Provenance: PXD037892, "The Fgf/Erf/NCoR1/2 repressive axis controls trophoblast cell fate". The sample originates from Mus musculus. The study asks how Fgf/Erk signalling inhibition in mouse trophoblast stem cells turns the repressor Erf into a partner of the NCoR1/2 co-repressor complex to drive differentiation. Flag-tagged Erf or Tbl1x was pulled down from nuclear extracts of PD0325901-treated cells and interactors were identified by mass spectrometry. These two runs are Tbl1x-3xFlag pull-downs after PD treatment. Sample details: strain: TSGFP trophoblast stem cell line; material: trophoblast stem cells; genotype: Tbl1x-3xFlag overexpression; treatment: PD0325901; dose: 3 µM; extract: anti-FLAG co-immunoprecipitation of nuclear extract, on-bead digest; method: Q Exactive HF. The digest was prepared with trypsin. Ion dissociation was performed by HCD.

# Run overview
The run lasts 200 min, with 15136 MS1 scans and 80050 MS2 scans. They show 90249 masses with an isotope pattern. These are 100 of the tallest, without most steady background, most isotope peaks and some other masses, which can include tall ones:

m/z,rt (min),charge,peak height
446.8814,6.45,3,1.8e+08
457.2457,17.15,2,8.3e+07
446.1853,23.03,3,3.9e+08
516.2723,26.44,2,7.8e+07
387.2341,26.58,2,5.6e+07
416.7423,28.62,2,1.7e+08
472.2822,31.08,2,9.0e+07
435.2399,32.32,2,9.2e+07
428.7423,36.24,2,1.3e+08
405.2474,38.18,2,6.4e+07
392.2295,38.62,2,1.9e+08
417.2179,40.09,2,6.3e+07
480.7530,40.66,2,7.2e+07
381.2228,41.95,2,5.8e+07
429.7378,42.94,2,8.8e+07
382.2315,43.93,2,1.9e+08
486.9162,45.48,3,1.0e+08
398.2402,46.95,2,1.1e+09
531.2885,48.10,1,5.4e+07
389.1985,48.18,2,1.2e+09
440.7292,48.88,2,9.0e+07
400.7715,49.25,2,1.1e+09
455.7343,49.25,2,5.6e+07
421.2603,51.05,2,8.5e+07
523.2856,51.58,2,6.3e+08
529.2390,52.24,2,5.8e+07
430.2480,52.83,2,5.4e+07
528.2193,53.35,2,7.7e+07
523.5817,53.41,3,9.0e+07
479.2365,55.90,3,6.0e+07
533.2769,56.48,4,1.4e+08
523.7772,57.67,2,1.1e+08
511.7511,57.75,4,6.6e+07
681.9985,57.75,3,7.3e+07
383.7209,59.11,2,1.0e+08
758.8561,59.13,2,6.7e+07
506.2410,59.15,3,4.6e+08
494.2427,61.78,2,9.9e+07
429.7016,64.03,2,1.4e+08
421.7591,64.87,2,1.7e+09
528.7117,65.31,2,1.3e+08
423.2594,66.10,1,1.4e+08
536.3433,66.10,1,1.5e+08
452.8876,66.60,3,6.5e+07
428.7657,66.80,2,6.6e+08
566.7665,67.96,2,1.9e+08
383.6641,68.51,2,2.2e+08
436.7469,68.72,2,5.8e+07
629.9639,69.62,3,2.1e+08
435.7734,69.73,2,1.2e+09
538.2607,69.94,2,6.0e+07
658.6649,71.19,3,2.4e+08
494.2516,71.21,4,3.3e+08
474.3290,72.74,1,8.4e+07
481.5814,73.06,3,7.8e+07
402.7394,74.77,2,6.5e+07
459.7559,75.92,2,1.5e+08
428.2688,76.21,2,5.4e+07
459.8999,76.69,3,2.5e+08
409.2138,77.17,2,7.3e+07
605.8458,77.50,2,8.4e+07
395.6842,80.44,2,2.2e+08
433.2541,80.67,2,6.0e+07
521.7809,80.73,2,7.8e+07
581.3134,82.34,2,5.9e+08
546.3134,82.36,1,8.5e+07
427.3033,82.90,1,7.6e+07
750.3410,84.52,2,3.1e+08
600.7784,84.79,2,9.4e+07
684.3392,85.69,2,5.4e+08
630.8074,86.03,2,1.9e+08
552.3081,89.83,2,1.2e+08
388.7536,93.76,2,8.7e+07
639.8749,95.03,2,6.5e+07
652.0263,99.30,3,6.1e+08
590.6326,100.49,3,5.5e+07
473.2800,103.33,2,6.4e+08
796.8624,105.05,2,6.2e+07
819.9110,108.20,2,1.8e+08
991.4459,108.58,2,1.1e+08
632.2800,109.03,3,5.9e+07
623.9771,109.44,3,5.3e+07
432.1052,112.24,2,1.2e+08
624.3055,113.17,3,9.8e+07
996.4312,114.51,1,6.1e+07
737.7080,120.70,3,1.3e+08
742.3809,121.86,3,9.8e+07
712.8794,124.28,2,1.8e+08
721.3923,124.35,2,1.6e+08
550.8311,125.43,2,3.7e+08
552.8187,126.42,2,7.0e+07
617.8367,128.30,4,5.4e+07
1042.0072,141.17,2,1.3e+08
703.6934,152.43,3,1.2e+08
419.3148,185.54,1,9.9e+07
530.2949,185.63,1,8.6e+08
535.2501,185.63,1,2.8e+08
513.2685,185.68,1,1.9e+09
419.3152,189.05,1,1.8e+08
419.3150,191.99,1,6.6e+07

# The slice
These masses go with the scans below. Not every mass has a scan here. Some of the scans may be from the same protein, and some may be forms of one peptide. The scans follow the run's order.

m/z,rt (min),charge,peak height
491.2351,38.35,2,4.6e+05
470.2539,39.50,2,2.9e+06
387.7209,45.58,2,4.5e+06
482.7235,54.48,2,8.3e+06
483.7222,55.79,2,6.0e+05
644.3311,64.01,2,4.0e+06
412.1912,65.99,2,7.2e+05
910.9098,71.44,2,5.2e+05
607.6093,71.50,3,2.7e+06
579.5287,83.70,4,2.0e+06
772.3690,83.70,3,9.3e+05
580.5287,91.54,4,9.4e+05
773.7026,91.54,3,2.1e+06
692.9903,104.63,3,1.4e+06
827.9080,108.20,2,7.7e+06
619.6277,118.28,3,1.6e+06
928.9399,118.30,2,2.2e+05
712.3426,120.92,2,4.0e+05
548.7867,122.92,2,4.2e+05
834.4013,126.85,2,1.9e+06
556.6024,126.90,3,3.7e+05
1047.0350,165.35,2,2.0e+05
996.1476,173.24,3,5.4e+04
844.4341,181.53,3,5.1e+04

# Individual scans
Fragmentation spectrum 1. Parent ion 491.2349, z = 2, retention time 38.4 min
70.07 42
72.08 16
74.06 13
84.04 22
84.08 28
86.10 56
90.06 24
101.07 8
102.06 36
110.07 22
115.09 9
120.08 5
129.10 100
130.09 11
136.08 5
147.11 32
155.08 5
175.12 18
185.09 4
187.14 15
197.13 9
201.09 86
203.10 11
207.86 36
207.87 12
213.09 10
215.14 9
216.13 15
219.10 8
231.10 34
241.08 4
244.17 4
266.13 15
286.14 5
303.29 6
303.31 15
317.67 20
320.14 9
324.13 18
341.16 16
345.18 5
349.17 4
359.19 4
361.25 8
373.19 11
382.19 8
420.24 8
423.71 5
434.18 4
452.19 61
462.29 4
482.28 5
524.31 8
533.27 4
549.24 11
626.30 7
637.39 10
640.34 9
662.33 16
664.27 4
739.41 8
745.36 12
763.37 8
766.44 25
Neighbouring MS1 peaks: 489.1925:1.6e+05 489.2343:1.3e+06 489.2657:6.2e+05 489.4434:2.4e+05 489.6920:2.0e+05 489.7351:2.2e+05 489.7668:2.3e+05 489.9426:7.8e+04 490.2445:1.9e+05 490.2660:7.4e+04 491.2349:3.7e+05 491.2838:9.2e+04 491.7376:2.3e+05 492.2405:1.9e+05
Assigned peaks: 90.06 (y1), 219.10 (y2), 320.14 (y3), 324.13 (b3), 452.19 (b4), 549.24 (b5), 662.33 (b6), 763.37 (b7), 382.19 (b7^2+), 201.09 (y2-H2O), 434.18 (b4-H2O), 745.36 (b7-H2O), 373.19 (b7-H2O^2+), 70.07 (P immonium), 74.06 (T immonium), 84.04 (E-H2O immonium), 86.10 (L/I immonium), 101.07 (Q immonium), 102.06 (E immonium), 110.07 (H immonium)
First choice: ADHQPLTEA
Chance of being right: 99%

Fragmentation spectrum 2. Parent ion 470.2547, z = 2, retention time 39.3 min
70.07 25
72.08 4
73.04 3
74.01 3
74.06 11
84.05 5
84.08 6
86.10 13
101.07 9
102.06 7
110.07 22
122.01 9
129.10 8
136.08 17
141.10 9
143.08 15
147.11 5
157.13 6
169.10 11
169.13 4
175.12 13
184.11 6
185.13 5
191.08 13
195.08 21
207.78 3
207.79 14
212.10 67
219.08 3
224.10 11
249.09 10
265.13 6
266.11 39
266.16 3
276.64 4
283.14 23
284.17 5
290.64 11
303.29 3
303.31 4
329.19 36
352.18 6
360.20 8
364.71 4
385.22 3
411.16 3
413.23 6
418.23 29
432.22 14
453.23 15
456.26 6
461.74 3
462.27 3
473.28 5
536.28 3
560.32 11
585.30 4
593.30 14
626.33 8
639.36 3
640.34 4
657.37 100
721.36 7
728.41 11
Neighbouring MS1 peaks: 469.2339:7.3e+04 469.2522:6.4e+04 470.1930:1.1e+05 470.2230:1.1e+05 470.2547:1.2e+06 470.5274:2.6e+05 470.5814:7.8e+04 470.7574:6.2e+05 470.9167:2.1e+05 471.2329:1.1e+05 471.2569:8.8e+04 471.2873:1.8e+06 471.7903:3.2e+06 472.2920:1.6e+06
Assigned peaks: 175.12 (y1), 360.20 (y3), 473.28 (y4), 560.32 (y5), 657.37 (y6), 329.19 (y6^2+), 728.41 (y7), 364.71 (y7^2+), 413.23 (y8^2+), 212.10 (b2), 283.14 (b3), 456.26 (y4-NH3), 639.36 (y6-H2O), 640.34 (y6-NH3), 195.08 (b2-NH3), 265.13 (b3-H2O), 266.11 (b3-NH3), 184.11 (a2), 461.74 (parent-NH3^2+), 141.10 (internal PA-CO), 157.13 (internal LA-CO), 169.10 (internal PA), 185.13 (internal LA), 70.07 (P immonium), 86.10 (L/I immonium)
First choice: NPAPSLANR
Chance of being right: 99%

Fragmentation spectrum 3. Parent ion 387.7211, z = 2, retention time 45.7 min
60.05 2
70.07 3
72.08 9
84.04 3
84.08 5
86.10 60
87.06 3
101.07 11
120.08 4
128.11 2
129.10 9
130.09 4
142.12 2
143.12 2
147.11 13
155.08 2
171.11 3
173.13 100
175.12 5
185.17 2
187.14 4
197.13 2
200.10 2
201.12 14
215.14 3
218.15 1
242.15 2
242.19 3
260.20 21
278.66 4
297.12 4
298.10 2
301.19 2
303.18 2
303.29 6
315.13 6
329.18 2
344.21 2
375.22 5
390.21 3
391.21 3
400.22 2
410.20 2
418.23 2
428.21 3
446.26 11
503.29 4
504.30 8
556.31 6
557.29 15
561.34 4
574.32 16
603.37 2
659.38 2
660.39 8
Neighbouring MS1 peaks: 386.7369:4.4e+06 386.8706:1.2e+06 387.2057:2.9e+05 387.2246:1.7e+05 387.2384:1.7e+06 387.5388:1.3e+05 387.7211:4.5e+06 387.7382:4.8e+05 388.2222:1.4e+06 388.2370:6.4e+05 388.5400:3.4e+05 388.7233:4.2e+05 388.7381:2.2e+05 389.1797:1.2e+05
Assigned peaks: 147.11 (y1), 260.20 (y2), 375.22 (y3), 446.26 (y4), 574.32 (y5), 344.21 (y6^2+), 201.12 (b2), 329.18 (b3), 400.22 (b4), 129.10 (y1-H2O), 130.09 (y1-NH3), 242.19 (y2-H2O), 556.31 (y5-H2O), 557.29 (y5-NH3), 278.66 (y5-H2O^2+), 60.05 (a1), 173.13 (a2), 301.19 (a3), 200.10 (internal QA), 242.15 (internal LQ), 315.13 (internal QAD), 428.21 (internal LQAD), 84.04 (Q-NH3 immonium), 84.08 (K-NH3 immonium), 86.10 (L/I immonium), 101.07 (Q immonium)
First choice: SLQADLK
Chance of being right: 99%

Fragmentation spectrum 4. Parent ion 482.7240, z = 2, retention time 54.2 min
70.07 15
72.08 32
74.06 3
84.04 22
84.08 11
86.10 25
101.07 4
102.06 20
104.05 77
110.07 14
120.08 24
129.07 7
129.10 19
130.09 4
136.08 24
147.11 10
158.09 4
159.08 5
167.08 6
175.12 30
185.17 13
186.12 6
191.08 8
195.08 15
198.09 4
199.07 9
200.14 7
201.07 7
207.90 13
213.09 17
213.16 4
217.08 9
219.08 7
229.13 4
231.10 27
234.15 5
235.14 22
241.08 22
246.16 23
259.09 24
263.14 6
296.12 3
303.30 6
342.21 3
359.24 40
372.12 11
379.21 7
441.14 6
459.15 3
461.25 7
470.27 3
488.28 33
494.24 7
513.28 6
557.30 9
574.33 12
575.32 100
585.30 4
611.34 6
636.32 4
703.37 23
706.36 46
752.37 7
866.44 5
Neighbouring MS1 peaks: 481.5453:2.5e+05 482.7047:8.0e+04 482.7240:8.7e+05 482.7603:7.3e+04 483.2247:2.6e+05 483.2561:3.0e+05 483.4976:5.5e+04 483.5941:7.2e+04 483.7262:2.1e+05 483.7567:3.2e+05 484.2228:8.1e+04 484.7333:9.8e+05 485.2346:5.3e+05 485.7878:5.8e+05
Assigned peaks: 175.12 (y1), 246.16 (y2), 359.24 (y3), 488.28 (y4), 575.32 (y5), 706.36 (y6), 259.09 (b2), 158.09 (y1-NH3), 229.13 (y2-NH3), 342.21 (y3-NH3), 470.27 (y4-H2O), 557.30 (y5-H2O), 241.08 (b2-H2O), 372.12 (b3-H2O), 459.15 (b4-H2O), 102.06 (a1), 231.10 (a2), 191.08 (internal MS-CO), 199.07 (internal SE-H2O), 201.07 (internal MS-H2O), 217.08 (internal SE), 219.08 (internal MS), 84.04 (E-H2O immonium), 86.10 (L/I immonium), 104.05 (M immonium)
First choice: EEMSELAR
Chance of being right: 99%

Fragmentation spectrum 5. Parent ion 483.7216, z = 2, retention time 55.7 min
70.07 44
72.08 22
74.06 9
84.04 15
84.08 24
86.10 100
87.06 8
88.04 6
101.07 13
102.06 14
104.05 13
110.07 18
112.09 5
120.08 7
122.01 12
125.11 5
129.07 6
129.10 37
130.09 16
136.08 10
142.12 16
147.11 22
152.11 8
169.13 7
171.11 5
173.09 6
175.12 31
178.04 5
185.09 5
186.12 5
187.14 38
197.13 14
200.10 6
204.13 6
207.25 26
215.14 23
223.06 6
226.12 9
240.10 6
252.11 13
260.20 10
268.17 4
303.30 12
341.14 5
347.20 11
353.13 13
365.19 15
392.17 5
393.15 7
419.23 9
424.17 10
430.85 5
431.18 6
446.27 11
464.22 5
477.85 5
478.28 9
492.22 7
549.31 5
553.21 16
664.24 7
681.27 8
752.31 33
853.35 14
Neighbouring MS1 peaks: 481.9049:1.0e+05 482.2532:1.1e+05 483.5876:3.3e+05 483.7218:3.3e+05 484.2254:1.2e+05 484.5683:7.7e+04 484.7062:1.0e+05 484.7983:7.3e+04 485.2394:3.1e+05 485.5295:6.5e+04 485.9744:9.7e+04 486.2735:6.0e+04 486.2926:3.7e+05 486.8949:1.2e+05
Assigned peaks: 147.11 (y1), 204.13 (y2), 353.13 (y3), 424.17 (y4), 553.21 (y5), 681.27 (y6), 341.14 (y6^2+), 752.31 (y7), 853.35 (y8), 215.14 (b2), 129.10 (y1-H2O), 130.09 (y1-NH3), 186.12 (y2-H2O), 664.24 (y6-NH3), 197.13 (b2-H2O), 268.17 (b3-H2O), 187.14 (a2), 74.06 (T immonium), 84.04 (E-H2O immonium), 84.08 (K-NH3 immonium), 86.10 (L/I immonium), 101.07 (Q immonium), 102.06 (E immonium)
First choice: LTAQEAC[Methylthio]GK
Chance of being right: 99%

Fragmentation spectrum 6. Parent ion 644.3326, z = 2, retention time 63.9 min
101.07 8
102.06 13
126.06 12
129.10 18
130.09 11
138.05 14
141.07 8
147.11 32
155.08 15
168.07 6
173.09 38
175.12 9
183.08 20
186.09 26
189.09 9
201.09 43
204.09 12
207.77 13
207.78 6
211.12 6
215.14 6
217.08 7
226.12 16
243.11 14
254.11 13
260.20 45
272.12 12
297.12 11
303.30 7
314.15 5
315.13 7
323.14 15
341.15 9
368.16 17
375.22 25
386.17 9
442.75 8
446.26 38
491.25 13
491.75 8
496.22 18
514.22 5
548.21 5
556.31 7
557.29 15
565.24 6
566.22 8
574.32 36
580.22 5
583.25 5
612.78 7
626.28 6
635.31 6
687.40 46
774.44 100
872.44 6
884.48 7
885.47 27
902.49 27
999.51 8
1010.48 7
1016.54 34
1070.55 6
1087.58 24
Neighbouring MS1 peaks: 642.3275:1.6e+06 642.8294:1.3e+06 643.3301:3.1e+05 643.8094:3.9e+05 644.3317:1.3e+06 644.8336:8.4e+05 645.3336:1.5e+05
Compared with scan 3, this peptide measures about 513.22 Da heavier. Shared peaks include that scan's y1, y2, y3, y4 and y5.
Assigned peaks: 147.11 (y1), 260.20 (y2), 375.22 (y3), 446.26 (y4), 574.32 (y5), 687.40 (y6), 774.44 (y7), 902.49 (y8), 1016.54 (y9), 1087.58 (y10), 201.09 (b2), 272.12 (b3), 386.17 (b4), 514.22 (b5), 129.10 (y1-H2O), 130.09 (y1-NH3), 556.31 (y5-H2O), 557.29 (y5-NH3), 884.48 (y8-H2O), 885.47 (y8-NH3), 442.75 (y8-H2O^2+), 999.51 (y9-NH3), 1070.55 (y10-NH3), 183.08 (b2-H2O), 254.11 (b3-H2O), 368.16 (b4-H2O), 496.22 (b5-H2O), 583.25 (b6-H2O), 102.06 (a1), 173.09 (a2), 186.09 (internal AN), 243.11 (internal NQ), 314.15 (internal ANQ), 315.13 (internal QAD), 101.07 (Q immonium)
First choice: EAANQSLQADLK
Chance of being right: 99%

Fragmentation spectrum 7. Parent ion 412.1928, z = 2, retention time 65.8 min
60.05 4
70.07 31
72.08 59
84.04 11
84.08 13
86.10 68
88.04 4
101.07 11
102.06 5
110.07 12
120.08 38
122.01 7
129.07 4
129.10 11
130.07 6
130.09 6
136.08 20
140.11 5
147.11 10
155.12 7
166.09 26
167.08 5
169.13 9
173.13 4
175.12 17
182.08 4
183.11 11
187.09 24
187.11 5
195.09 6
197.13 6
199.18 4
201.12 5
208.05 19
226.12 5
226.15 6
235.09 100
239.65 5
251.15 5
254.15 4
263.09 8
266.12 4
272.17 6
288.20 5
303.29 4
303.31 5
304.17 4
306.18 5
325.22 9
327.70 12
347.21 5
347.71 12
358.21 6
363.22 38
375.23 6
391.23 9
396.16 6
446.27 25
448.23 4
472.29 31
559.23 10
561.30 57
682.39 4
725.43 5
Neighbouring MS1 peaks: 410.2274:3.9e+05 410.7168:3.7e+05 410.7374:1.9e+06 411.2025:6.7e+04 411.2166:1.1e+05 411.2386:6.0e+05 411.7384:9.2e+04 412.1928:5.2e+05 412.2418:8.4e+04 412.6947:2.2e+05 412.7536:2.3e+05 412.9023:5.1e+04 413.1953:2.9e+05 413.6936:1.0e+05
Assigned peaks: 175.12 (y1), 288.20 (y2), 375.23 (y3), 446.27 (y4), 561.30 (y5), 263.09 (b2), 358.21 (y3-NH3), 122.01 (a1), 235.09 (a2), 60.05 (S immonium), 86.10 (L/I immonium), 88.04 (D immonium)
First choice: C[Methylthio]IDASLR
Chance of being right: 98%

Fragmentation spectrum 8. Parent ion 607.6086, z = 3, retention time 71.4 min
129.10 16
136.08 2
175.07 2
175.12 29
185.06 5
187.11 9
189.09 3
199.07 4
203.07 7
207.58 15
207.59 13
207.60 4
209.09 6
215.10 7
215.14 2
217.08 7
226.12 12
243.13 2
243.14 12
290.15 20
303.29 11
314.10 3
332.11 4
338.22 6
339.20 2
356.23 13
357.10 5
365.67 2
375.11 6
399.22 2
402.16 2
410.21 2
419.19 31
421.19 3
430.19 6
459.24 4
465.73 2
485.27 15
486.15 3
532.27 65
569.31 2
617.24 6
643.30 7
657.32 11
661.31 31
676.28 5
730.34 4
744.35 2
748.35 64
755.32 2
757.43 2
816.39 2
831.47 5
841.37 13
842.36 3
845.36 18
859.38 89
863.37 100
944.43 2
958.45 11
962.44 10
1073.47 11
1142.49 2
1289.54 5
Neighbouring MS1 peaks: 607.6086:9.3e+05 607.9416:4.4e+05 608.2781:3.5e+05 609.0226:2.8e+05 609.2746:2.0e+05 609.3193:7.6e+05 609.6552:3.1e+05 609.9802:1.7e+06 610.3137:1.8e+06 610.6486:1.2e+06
Assigned peaks: 175.12 (y1), 290.15 (y2), 419.19 (y3), 532.27 (y4), 661.31 (y5), 748.35 (y6), 863.37 (y7), 962.44 (y8), 243.14 (b2), 356.23 (b3), 485.27 (b4), 657.32 (b6), 744.35 (b7), 859.38 (b8), 430.19 (b8^2+), 958.45 (b9), 1073.47 (b10), 1289.54 (b12), 402.16 (y3-NH3), 643.30 (y5-H2O), 730.34 (y6-H2O), 365.67 (y6-H2O^2+), 845.36 (y7-H2O), 944.43 (y8-H2O), 226.12 (b2-NH3), 338.22 (b3-H2O), 339.20 (b3-NH3), 841.37 (b8-H2O), 842.36 (b8-NH3), 421.19 (b8-H2O^2+), 1142.49 (b11-H2O), 175.07 (internal DS-CO), 185.06 (internal DS-H2O), 187.11 (internal DV-CO), 189.09 (internal SE-CO), 199.07 (internal SE-H2O), 203.07 (internal DS), 215.10 (internal DV), 215.14 (internal LE-CO), 217.08 (internal SE), 243.13 (internal LE), 314.10 (internal DSE-H2O), 332.11 (internal DSE), 375.11 (internal GDSD)
First choice: NKLEGDSDVDSELEDR
Chance of being right: 98%

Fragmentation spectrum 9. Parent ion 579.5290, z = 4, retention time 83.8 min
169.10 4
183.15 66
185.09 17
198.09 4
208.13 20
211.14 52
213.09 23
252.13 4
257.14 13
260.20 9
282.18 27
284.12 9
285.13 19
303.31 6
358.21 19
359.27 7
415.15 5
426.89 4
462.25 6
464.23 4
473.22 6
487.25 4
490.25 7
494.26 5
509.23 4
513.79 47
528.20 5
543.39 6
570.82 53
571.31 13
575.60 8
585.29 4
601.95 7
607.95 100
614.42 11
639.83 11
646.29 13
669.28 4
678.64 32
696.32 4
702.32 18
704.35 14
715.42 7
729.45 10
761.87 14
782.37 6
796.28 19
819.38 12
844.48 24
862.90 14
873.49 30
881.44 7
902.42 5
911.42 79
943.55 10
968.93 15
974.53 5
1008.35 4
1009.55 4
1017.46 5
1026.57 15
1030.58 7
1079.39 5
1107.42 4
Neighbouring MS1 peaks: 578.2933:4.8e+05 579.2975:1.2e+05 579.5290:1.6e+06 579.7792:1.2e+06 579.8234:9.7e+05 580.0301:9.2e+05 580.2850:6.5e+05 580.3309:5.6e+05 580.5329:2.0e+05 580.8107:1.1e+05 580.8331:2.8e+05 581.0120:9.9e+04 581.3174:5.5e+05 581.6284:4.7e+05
Assigned peaks: 715.42 (y6), 358.21 (y6^2+), 1026.57 (y9), 513.79 (y9^2+), 571.31 (y10^2+), 639.83 (y11^2+), 426.89 (y11^3+), 704.35 (y12^2+), 761.87 (y13^2+), 819.38 (y14^2+), 862.90 (y15^2+), 575.60 (y15^3+), 911.42 (y16^2+), 607.95 (y16^3+), 968.93 (y17^2+), 646.29 (y17^3+), 1017.46 (y18^2+), 678.64 (y18^3+), 509.23 (y18^4+), 702.32 (y19^3+), 211.14 (b2), 282.18 (b3), 494.26 (b5), 1009.55 (y9-NH3), 902.42 (y16-H2O^2+), 183.15 (a2), 169.10 (internal AP), 185.09 (internal PS), 213.09 (internal PD), 284.12 (internal APD), 415.15 (internal DPSD)
First choice: PLAPDPSDDEHDPVDSISRPR
Chance of being right: 99%

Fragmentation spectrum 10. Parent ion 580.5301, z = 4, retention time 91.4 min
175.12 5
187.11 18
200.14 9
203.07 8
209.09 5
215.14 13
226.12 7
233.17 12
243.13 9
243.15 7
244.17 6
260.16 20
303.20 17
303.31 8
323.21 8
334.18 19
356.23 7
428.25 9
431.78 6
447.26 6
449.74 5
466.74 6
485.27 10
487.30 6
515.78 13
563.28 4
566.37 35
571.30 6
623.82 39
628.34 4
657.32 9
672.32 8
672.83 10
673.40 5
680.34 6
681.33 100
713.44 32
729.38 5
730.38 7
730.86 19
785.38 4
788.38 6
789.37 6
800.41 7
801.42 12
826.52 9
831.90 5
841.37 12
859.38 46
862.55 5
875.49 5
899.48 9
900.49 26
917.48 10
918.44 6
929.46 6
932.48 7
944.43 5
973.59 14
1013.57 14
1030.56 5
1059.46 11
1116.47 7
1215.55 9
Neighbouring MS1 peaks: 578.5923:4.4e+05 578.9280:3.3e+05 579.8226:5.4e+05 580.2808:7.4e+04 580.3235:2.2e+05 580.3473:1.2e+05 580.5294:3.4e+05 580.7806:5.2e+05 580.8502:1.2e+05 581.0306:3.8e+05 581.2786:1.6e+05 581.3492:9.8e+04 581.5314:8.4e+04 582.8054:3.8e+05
Compared with scan 8, this peptide measures about 498.29 Da heavier. Recurring here: that scan's b2, b3, b4, b6 and b8. Shifted by that mass: scan 8's y1 to 673.40 (y6 here), y3 to 917.48 (y8 here), y4 to 1030.56 (y9 here).
Assigned peaks: 303.20 (y3), 673.40 (y6), 917.48 (y8), 1030.56 (y9), 515.78 (y9^2+), 623.82 (y11^2+), 681.33 (y12^2+), 730.86 (y13^2+), 788.38 (y14^2+), 831.90 (y15^2+), 243.15 (b2), 356.23 (b3), 485.27 (b4), 657.32 (b6), 859.38 (b8), 571.30 (y10-H2O^2+), 226.12 (b2-NH3), 841.37 (b8-H2O), 203.07 (internal DS), 215.14 (internal LE-CO), 243.13 (internal LE), 428.25 (internal KLEG)
First choice: NKLEGDSDVDSELEDRVDGVK
Chance of being right: 99%

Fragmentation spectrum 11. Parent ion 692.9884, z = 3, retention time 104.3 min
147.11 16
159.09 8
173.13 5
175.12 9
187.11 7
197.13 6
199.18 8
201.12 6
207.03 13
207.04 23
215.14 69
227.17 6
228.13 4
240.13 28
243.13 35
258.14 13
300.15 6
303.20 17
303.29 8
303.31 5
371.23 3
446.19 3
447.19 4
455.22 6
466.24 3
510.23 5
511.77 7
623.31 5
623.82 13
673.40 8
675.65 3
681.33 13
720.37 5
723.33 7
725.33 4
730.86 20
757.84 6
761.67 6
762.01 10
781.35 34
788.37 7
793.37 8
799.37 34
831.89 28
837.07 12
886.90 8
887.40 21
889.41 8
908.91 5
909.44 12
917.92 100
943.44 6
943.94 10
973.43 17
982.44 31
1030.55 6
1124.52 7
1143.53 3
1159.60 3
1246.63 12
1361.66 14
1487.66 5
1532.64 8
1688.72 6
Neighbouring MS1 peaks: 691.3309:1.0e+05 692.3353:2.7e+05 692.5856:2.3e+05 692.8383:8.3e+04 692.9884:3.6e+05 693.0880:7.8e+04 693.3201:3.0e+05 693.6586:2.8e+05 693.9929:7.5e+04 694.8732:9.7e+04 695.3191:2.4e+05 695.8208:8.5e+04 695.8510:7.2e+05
Against scan 10, this peptide measures about 242.15 Da lighter. Recurring here: scan 10's y3, y6, y9, y11^2+, y12^2+, y13^2+, y14^2+ and y15^2+.
Assigned peaks: 147.11 (y1), 303.20 (y3), 673.40 (y6), 1030.55 (y9), 1159.60 (y10), 1246.63 (y11), 623.82 (y11^2+), 1361.66 (y12), 681.33 (y12^2+), 730.86 (y13^2+), 788.37 (y14^2+), 831.89 (y15^2+), 889.41 (y16^2+), 917.92 (y17^2+), 982.44 (y18^2+), 243.13 (b2), 300.15 (b3), 908.91 (y17-H2O^2+), 973.43 (y18-H2O^2+), 215.14 (a2)
First choice: LEGDSDVDSELEDRVDGVK
Chance of being right: 99%
Likely interfering peptide: GSIILDSGHLSTASSSDDLKGEEGSFR (4+), giving 175.12 (y1), 258.14 (b3), 371.23 (b4), 466.24 (y4), 781.35 (y7), 909.44 (y8)

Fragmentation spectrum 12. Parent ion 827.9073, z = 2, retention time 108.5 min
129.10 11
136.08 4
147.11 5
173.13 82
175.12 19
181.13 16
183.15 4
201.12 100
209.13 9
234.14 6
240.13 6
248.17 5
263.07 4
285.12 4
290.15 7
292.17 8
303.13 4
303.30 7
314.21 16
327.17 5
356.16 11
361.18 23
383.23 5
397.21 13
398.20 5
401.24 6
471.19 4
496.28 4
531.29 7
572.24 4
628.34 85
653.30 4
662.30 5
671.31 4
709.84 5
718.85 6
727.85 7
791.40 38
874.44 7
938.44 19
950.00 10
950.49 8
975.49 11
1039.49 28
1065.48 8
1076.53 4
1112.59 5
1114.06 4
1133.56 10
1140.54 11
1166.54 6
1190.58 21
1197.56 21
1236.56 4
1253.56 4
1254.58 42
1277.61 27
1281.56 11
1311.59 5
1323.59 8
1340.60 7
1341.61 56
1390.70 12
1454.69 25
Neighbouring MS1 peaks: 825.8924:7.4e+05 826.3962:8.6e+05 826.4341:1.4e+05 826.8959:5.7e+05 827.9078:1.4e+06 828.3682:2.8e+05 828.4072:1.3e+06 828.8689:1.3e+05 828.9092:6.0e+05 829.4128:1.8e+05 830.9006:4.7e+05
Assigned peaks: no assignments
First choice: no reliable match

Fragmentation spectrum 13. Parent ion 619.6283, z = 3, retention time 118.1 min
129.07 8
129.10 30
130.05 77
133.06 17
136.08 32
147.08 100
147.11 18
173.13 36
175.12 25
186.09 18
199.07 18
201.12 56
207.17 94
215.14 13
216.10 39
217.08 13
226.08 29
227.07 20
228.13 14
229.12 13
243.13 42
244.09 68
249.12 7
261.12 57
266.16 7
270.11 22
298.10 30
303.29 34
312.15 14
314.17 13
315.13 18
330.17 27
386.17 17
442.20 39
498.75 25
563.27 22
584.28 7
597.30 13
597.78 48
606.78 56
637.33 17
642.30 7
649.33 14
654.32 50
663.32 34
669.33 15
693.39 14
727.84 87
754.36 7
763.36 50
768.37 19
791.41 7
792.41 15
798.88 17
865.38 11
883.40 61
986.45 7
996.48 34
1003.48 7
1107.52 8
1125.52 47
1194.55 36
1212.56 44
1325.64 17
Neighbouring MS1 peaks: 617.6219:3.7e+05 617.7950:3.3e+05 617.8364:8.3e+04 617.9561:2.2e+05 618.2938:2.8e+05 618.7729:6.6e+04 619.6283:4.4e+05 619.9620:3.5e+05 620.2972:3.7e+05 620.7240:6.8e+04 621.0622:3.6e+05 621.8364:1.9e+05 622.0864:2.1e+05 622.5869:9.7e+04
Assigned peaks: 147.08 (y1), 261.12 (y2), 266.16 (b2), 637.33 (b5), 768.37 (b6), 883.40 (b7), 442.20 (b7^2+), 996.48 (b8), 498.75 (b8^2+), 1125.52 (b9), 563.27 (b9^2+), 1212.56 (b10), 606.78 (b10^2+), 1325.64 (b11), 663.32 (b11^2+), 727.84 (b12^2+), 763.36 (b13^2+), 798.88 (b14^2+), 129.07 (y1-H2O), 130.05 (y1-NH3), 244.09 (y2-NH3), 315.13 (y3-NH3), 386.17 (y4-NH3), 865.38 (b7-H2O), 1107.52 (b9-H2O), 1194.55 (b10-H2O), 597.78 (b10-H2O^2+), 654.32 (b11-H2O^2+), 754.36 (b13-H2O^2+), 173.13 (internal SL-CO), 186.09 (internal AN), 199.07 (internal ES-H2O), 201.12 (internal SL), 215.14 (internal EL-CO), 217.08 (internal ES), 229.12 (internal DL), 243.13 (internal EL), 312.15 (internal LES-H2O), 314.17 (internal LEA), 330.17 (internal LES)
First choice: KHELEMDLESLEAANQ
Chance of being right: 99%

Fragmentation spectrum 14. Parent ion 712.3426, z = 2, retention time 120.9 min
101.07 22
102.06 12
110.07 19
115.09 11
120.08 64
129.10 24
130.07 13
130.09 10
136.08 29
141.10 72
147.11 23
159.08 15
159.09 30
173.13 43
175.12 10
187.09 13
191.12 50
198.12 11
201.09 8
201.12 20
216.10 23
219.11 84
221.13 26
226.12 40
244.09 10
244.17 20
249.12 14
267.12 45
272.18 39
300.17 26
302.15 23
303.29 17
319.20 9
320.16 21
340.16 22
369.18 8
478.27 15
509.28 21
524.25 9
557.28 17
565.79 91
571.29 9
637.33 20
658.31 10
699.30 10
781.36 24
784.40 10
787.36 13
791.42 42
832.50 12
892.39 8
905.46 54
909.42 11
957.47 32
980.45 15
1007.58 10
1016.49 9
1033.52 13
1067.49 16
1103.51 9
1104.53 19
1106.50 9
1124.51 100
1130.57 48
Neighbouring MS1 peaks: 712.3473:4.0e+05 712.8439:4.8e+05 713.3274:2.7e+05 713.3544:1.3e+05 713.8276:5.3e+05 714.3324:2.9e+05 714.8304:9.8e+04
Assigned peaks: 147.11 (y1), 478.27 (y4), 781.36 (y7), 909.42 (y8), 980.45 (y9), 1067.49 (y10), 1124.51 (y11), 300.17 (b2), 129.10 (y1-H2O), 130.09 (y1-NH3), 892.39 (y8-NH3), 1106.50 (y11-H2O), 272.18 (a2), 216.10 (internal GSA), 101.07 (Q immonium), 159.09 (W immonium)
First choice: IWGSAQGMDSMLK
Chance of being right: 90%

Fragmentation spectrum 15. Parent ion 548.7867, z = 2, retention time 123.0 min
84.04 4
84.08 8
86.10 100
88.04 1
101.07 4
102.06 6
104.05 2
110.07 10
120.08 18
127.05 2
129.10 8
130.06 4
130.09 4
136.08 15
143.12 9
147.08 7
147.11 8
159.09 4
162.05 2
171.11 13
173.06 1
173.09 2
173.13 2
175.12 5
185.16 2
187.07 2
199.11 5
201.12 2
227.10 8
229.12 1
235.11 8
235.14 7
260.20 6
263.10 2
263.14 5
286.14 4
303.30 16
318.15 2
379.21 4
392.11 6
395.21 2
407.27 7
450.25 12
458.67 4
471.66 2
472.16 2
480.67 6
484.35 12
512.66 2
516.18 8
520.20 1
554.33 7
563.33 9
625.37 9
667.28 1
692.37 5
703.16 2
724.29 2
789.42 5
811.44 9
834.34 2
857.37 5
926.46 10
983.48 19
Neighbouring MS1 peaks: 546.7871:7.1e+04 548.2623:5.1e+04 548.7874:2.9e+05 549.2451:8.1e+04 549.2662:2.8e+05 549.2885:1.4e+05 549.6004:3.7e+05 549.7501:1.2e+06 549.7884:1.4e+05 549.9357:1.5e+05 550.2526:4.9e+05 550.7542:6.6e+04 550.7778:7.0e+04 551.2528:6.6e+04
Assigned peaks: 147.11 (y1), 260.20 (y2), 407.27 (y3), 554.33 (y4), 625.37 (y5), 811.44 (y7), 926.46 (y8), 983.48 (y9), 171.11 (b2), 286.14 (b3), 129.10 (y1-H2O), 130.09 (y1-NH3), 143.12 (a2), 173.06 (internal GD), 187.07 (internal GE), 84.04 (E-H2O immonium), 84.08 (K-NH3 immonium), 86.10 (L/I immonium), 88.04 (D immonium), 102.06 (E immonium), 120.08 (F immonium)
First choice: LGDGEAFFLK
Chance of being right: 99%

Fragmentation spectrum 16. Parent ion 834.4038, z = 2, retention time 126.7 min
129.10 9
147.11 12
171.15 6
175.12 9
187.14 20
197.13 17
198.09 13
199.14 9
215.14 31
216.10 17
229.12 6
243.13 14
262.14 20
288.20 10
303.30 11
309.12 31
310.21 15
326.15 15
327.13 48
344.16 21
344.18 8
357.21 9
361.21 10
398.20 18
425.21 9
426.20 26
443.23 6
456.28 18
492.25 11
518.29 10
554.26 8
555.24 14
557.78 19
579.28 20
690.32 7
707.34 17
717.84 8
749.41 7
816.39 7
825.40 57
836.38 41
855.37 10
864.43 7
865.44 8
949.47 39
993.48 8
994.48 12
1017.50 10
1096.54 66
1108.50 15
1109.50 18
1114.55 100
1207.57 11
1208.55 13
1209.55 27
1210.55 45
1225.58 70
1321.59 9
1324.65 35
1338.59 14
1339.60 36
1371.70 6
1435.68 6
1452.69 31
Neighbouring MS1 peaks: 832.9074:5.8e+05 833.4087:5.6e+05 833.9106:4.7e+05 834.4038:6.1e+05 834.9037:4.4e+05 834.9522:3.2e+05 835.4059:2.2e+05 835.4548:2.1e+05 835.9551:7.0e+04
Assigned peaks: 147.11 (y1), 262.14 (y2), 361.21 (y3), 492.25 (y4), 579.28 (y5), 707.34 (y6), 836.38 (y7), 949.47 (y8), 1096.54 (y9), 1225.58 (y10), 1324.65 (y11), 216.10 (b2), 344.16 (b3), 443.23 (b4), 129.10 (y1-H2O), 344.18 (y3-NH3), 690.32 (y6-NH3), 1207.57 (y10-H2O), 1208.55 (y10-NH3), 1435.68 (y12-NH3), 198.09 (b2-H2O), 326.15 (b3-H2O), 327.13 (b3-NH3), 425.21 (b4-H2O), 426.20 (b4-NH3), 554.26 (b5-H2O), 555.24 (b5-NH3), 825.40 (parent-H2O^2+), 215.14 (internal LE-CO), 229.12 (internal VE), 243.13 (internal LE)
First choice: QSQVEFLEQSMVDK
Chance of being right: 99%

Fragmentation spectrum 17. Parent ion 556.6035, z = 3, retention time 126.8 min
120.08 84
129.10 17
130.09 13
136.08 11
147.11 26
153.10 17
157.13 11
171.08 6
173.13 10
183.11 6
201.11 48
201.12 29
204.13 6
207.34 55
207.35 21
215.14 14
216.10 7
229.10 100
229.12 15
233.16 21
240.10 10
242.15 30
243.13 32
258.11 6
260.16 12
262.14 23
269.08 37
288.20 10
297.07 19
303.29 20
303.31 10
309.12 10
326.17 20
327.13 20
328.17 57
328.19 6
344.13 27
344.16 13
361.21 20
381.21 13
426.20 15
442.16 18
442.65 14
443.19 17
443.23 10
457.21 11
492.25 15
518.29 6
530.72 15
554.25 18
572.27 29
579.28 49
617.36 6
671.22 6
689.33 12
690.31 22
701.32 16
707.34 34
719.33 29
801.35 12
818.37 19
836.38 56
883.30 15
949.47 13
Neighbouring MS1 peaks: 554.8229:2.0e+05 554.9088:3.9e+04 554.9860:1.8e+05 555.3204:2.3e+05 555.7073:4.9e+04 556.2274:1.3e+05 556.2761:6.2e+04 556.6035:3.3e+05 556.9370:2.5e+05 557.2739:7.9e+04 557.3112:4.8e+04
Same neutral mass as scan 16, at another charge and at about the same time. Recurring here: that scan's y1, y2, y3, y4, y5, y6, y7 and y8.
Assigned peaks: 147.11 (y1), 262.14 (y2), 361.21 (y3), 492.25 (y4), 579.28 (y5), 707.34 (y6), 836.38 (y7), 949.47 (y8), 216.10 (b2), 344.16 (b3), 443.23 (b4), 572.27 (b5), 719.33 (b6), 129.10 (y1-H2O), 130.09 (y1-NH3), 689.33 (y6-H2O), 690.31 (y6-NH3), 818.37 (y7-H2O), 327.13 (b3-NH3), 426.20 (b4-NH3), 554.25 (b5-H2O), 701.32 (b6-H2O), 120.08 (F immonium)
First choice: QSQVEFLEQSMVDK
Chance of being right: 99%

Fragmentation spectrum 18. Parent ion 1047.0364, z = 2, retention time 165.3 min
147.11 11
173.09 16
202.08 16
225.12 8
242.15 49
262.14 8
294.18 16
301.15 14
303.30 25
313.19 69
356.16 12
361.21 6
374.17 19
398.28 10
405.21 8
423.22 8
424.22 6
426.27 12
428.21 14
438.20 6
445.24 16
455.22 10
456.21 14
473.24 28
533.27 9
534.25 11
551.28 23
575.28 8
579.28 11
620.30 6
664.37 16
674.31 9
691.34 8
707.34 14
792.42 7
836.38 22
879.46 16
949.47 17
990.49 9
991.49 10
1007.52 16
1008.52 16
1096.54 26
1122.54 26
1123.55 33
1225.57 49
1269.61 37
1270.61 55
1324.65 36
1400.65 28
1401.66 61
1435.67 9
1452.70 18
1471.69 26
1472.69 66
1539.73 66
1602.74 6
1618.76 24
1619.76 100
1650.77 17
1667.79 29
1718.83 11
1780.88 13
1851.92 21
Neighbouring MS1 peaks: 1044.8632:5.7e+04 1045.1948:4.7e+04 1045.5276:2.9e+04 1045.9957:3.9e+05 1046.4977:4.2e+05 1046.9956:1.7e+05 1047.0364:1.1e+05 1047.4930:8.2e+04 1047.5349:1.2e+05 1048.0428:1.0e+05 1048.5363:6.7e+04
Against scan 16, this peptide measures about 425.27 Da heavier. The peaks in common include scan 16's y3, y5, y6, y7, y8, y9, y10 and y11.
Assigned peaks: 147.11 (y1), 262.14 (y2), 361.21 (y3), 579.28 (y5), 707.34 (y6), 836.38 (y7), 949.47 (y8), 1096.54 (y9), 1225.57 (y10), 1324.65 (y11), 1452.70 (y12), 1539.73 (y13), 1667.79 (y14), 1780.88 (y15), 1851.92 (y16), 990.49 (y17^2+), 242.15 (b2), 313.19 (b3), 426.27 (b4), 1435.67 (y12-NH3), 1650.77 (y14-NH3), 225.12 (b2-NH3), 398.28 (a4)
First choice: LQALQSQVEFLEQSMVDK
Chance of being right: 99%

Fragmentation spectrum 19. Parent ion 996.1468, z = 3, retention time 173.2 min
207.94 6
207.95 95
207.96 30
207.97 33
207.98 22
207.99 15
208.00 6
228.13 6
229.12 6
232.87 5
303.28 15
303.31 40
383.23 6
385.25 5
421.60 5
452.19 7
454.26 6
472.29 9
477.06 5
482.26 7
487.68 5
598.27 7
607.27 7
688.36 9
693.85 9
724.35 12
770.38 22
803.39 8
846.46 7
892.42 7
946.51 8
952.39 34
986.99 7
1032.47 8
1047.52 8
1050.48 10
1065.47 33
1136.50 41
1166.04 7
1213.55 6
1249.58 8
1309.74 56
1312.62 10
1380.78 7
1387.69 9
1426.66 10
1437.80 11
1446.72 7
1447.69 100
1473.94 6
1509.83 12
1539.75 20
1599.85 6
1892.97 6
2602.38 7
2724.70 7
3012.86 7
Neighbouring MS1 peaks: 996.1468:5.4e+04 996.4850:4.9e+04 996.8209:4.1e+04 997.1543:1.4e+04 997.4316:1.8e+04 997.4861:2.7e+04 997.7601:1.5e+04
Assigned peaks: 385.25 (y3), 472.29 (y4), 688.36 (y6), 803.39 (y7), 952.39 (y8), 1065.47 (y9), 1136.50 (y10), 1249.58 (y11), 1447.69 (y13), 724.35 (y13^2+), 452.19 (b4), 892.42 (b8), 1050.48 (b10), 1213.55 (b11), 607.27 (b11^2+), 1312.62 (b12), 1426.66 (b13), 1539.75 (b14), 770.38 (b14^2+), 228.13 (y4-NH3^2+), 1032.47 (b10-H2O), 598.27 (b11-H2O^2+), 383.23 (internal PTIA)
First choice: ADHQPLTEASYVNLPTIALC[Methylthio]N[Deamidated]TDSPLR
Chance of being right: 99%

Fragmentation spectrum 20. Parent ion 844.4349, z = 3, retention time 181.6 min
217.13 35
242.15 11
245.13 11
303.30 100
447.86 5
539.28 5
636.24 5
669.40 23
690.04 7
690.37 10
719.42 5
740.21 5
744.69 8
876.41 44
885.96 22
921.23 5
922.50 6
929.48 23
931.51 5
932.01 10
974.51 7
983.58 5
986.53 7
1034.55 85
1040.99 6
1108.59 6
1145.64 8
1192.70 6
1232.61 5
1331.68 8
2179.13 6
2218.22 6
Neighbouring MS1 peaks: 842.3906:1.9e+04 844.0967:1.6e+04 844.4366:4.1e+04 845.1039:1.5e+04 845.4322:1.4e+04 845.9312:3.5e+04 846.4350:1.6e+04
Assigned peaks: 876.41 (y7), 1232.61 (y10), 1331.68 (y11), 885.96 (y16^2+), 929.48 (y17^2+), 1034.55 (y19^2+)
First choice: MSPFPLSPAASIVDKLPEC[Methylthio]VINR via the M+1 peak
Chance of being right: 90%

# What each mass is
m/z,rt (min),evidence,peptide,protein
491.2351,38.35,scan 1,ADHQPLTEA,Rpsa
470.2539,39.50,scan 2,NPAPSLANR,Cdyl
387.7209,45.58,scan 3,SLQADLK,Myo18a (or a close relative)
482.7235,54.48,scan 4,EEMSELAR,Myo18a
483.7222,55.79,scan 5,LTAQEAC[Methylthio]GK,Cdyl
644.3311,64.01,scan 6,EAANQSLQADLK,Myo18a
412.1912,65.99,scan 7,C[Methylthio]IDASLR,Arhgap10
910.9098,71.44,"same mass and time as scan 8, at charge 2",NKLEGDSDVDSELEDR,Myo18a
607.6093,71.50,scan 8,NKLEGDSDVDSELEDR,Myo18a
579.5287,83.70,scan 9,PLAPDPSDDEHDPVDSISRPR,Myo18a
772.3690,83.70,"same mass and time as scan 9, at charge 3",PLAPDPSDDEHDPVDSISRPR,Myo18a
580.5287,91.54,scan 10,NKLEGDSDVDSELEDRVDGVK,Myo18a
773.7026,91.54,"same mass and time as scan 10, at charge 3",NKLEGDSDVDSELEDRVDGVK,Myo18a
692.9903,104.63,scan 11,LEGDSDVDSELEDRVDGVK,Myo18a
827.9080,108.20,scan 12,not assigned,-
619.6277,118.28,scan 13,KHELEMDLESLEAANQ,Myo18a
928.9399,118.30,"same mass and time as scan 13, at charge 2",KHELEMDLESLEAANQ,Myo18a
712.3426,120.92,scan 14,IWGSAQGMDSMLK,Cdyl
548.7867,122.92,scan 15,LGDGEAFFLK,Arhgap10
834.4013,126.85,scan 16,QSQVEFLEQSMVDK,Myo18a
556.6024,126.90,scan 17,QSQVEFLEQSMVDK,Myo18a
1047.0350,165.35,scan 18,LQALQSQVEFLEQSMVDK,Myo18a
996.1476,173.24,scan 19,ADHQPLTEASYVNLPTIALC[Methylthio]N[Deamidated]TDSPLR,Rpsa
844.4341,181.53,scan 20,MSPFPLSPAASIVDKLPEC[Methylthio]VINR via the M+1 peak,Arhgap10

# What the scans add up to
- Scans 1 and 19: 2 peptides of Small ribosomal subunit protein uS2 (Rpsa, P14206). These scans cover residues 129-155 of its 295 residues.
- Scans 2, 5 and 14: 3 peptides of Chromodomain Y-like protein (Cdyl, Q9WTK2). These scans cover residues 171-179, 504-512 and 572-584 of its 593 residues.
- Scans 3, 4, 6, 8, 9, 10, 11, 13, 16, 17 and 18: 10 peptides of Unconventional myosin-XVIIIa (Myo18a, Q9JMH9). These scans cover residues 1793-1810, 1881-1888, 1897-1919, 1960-1980 and 2010-2030 of its 2050 residues. 1 of the peptides could also come from a close relative.
- Scans 7, 15 and 20: 3 peptides of Rho GTPase-activating protein 10 (Arhgap10, Q6Y5D8). These scans cover residues 82-88, 313-322 and 709-731 of its 786 residues.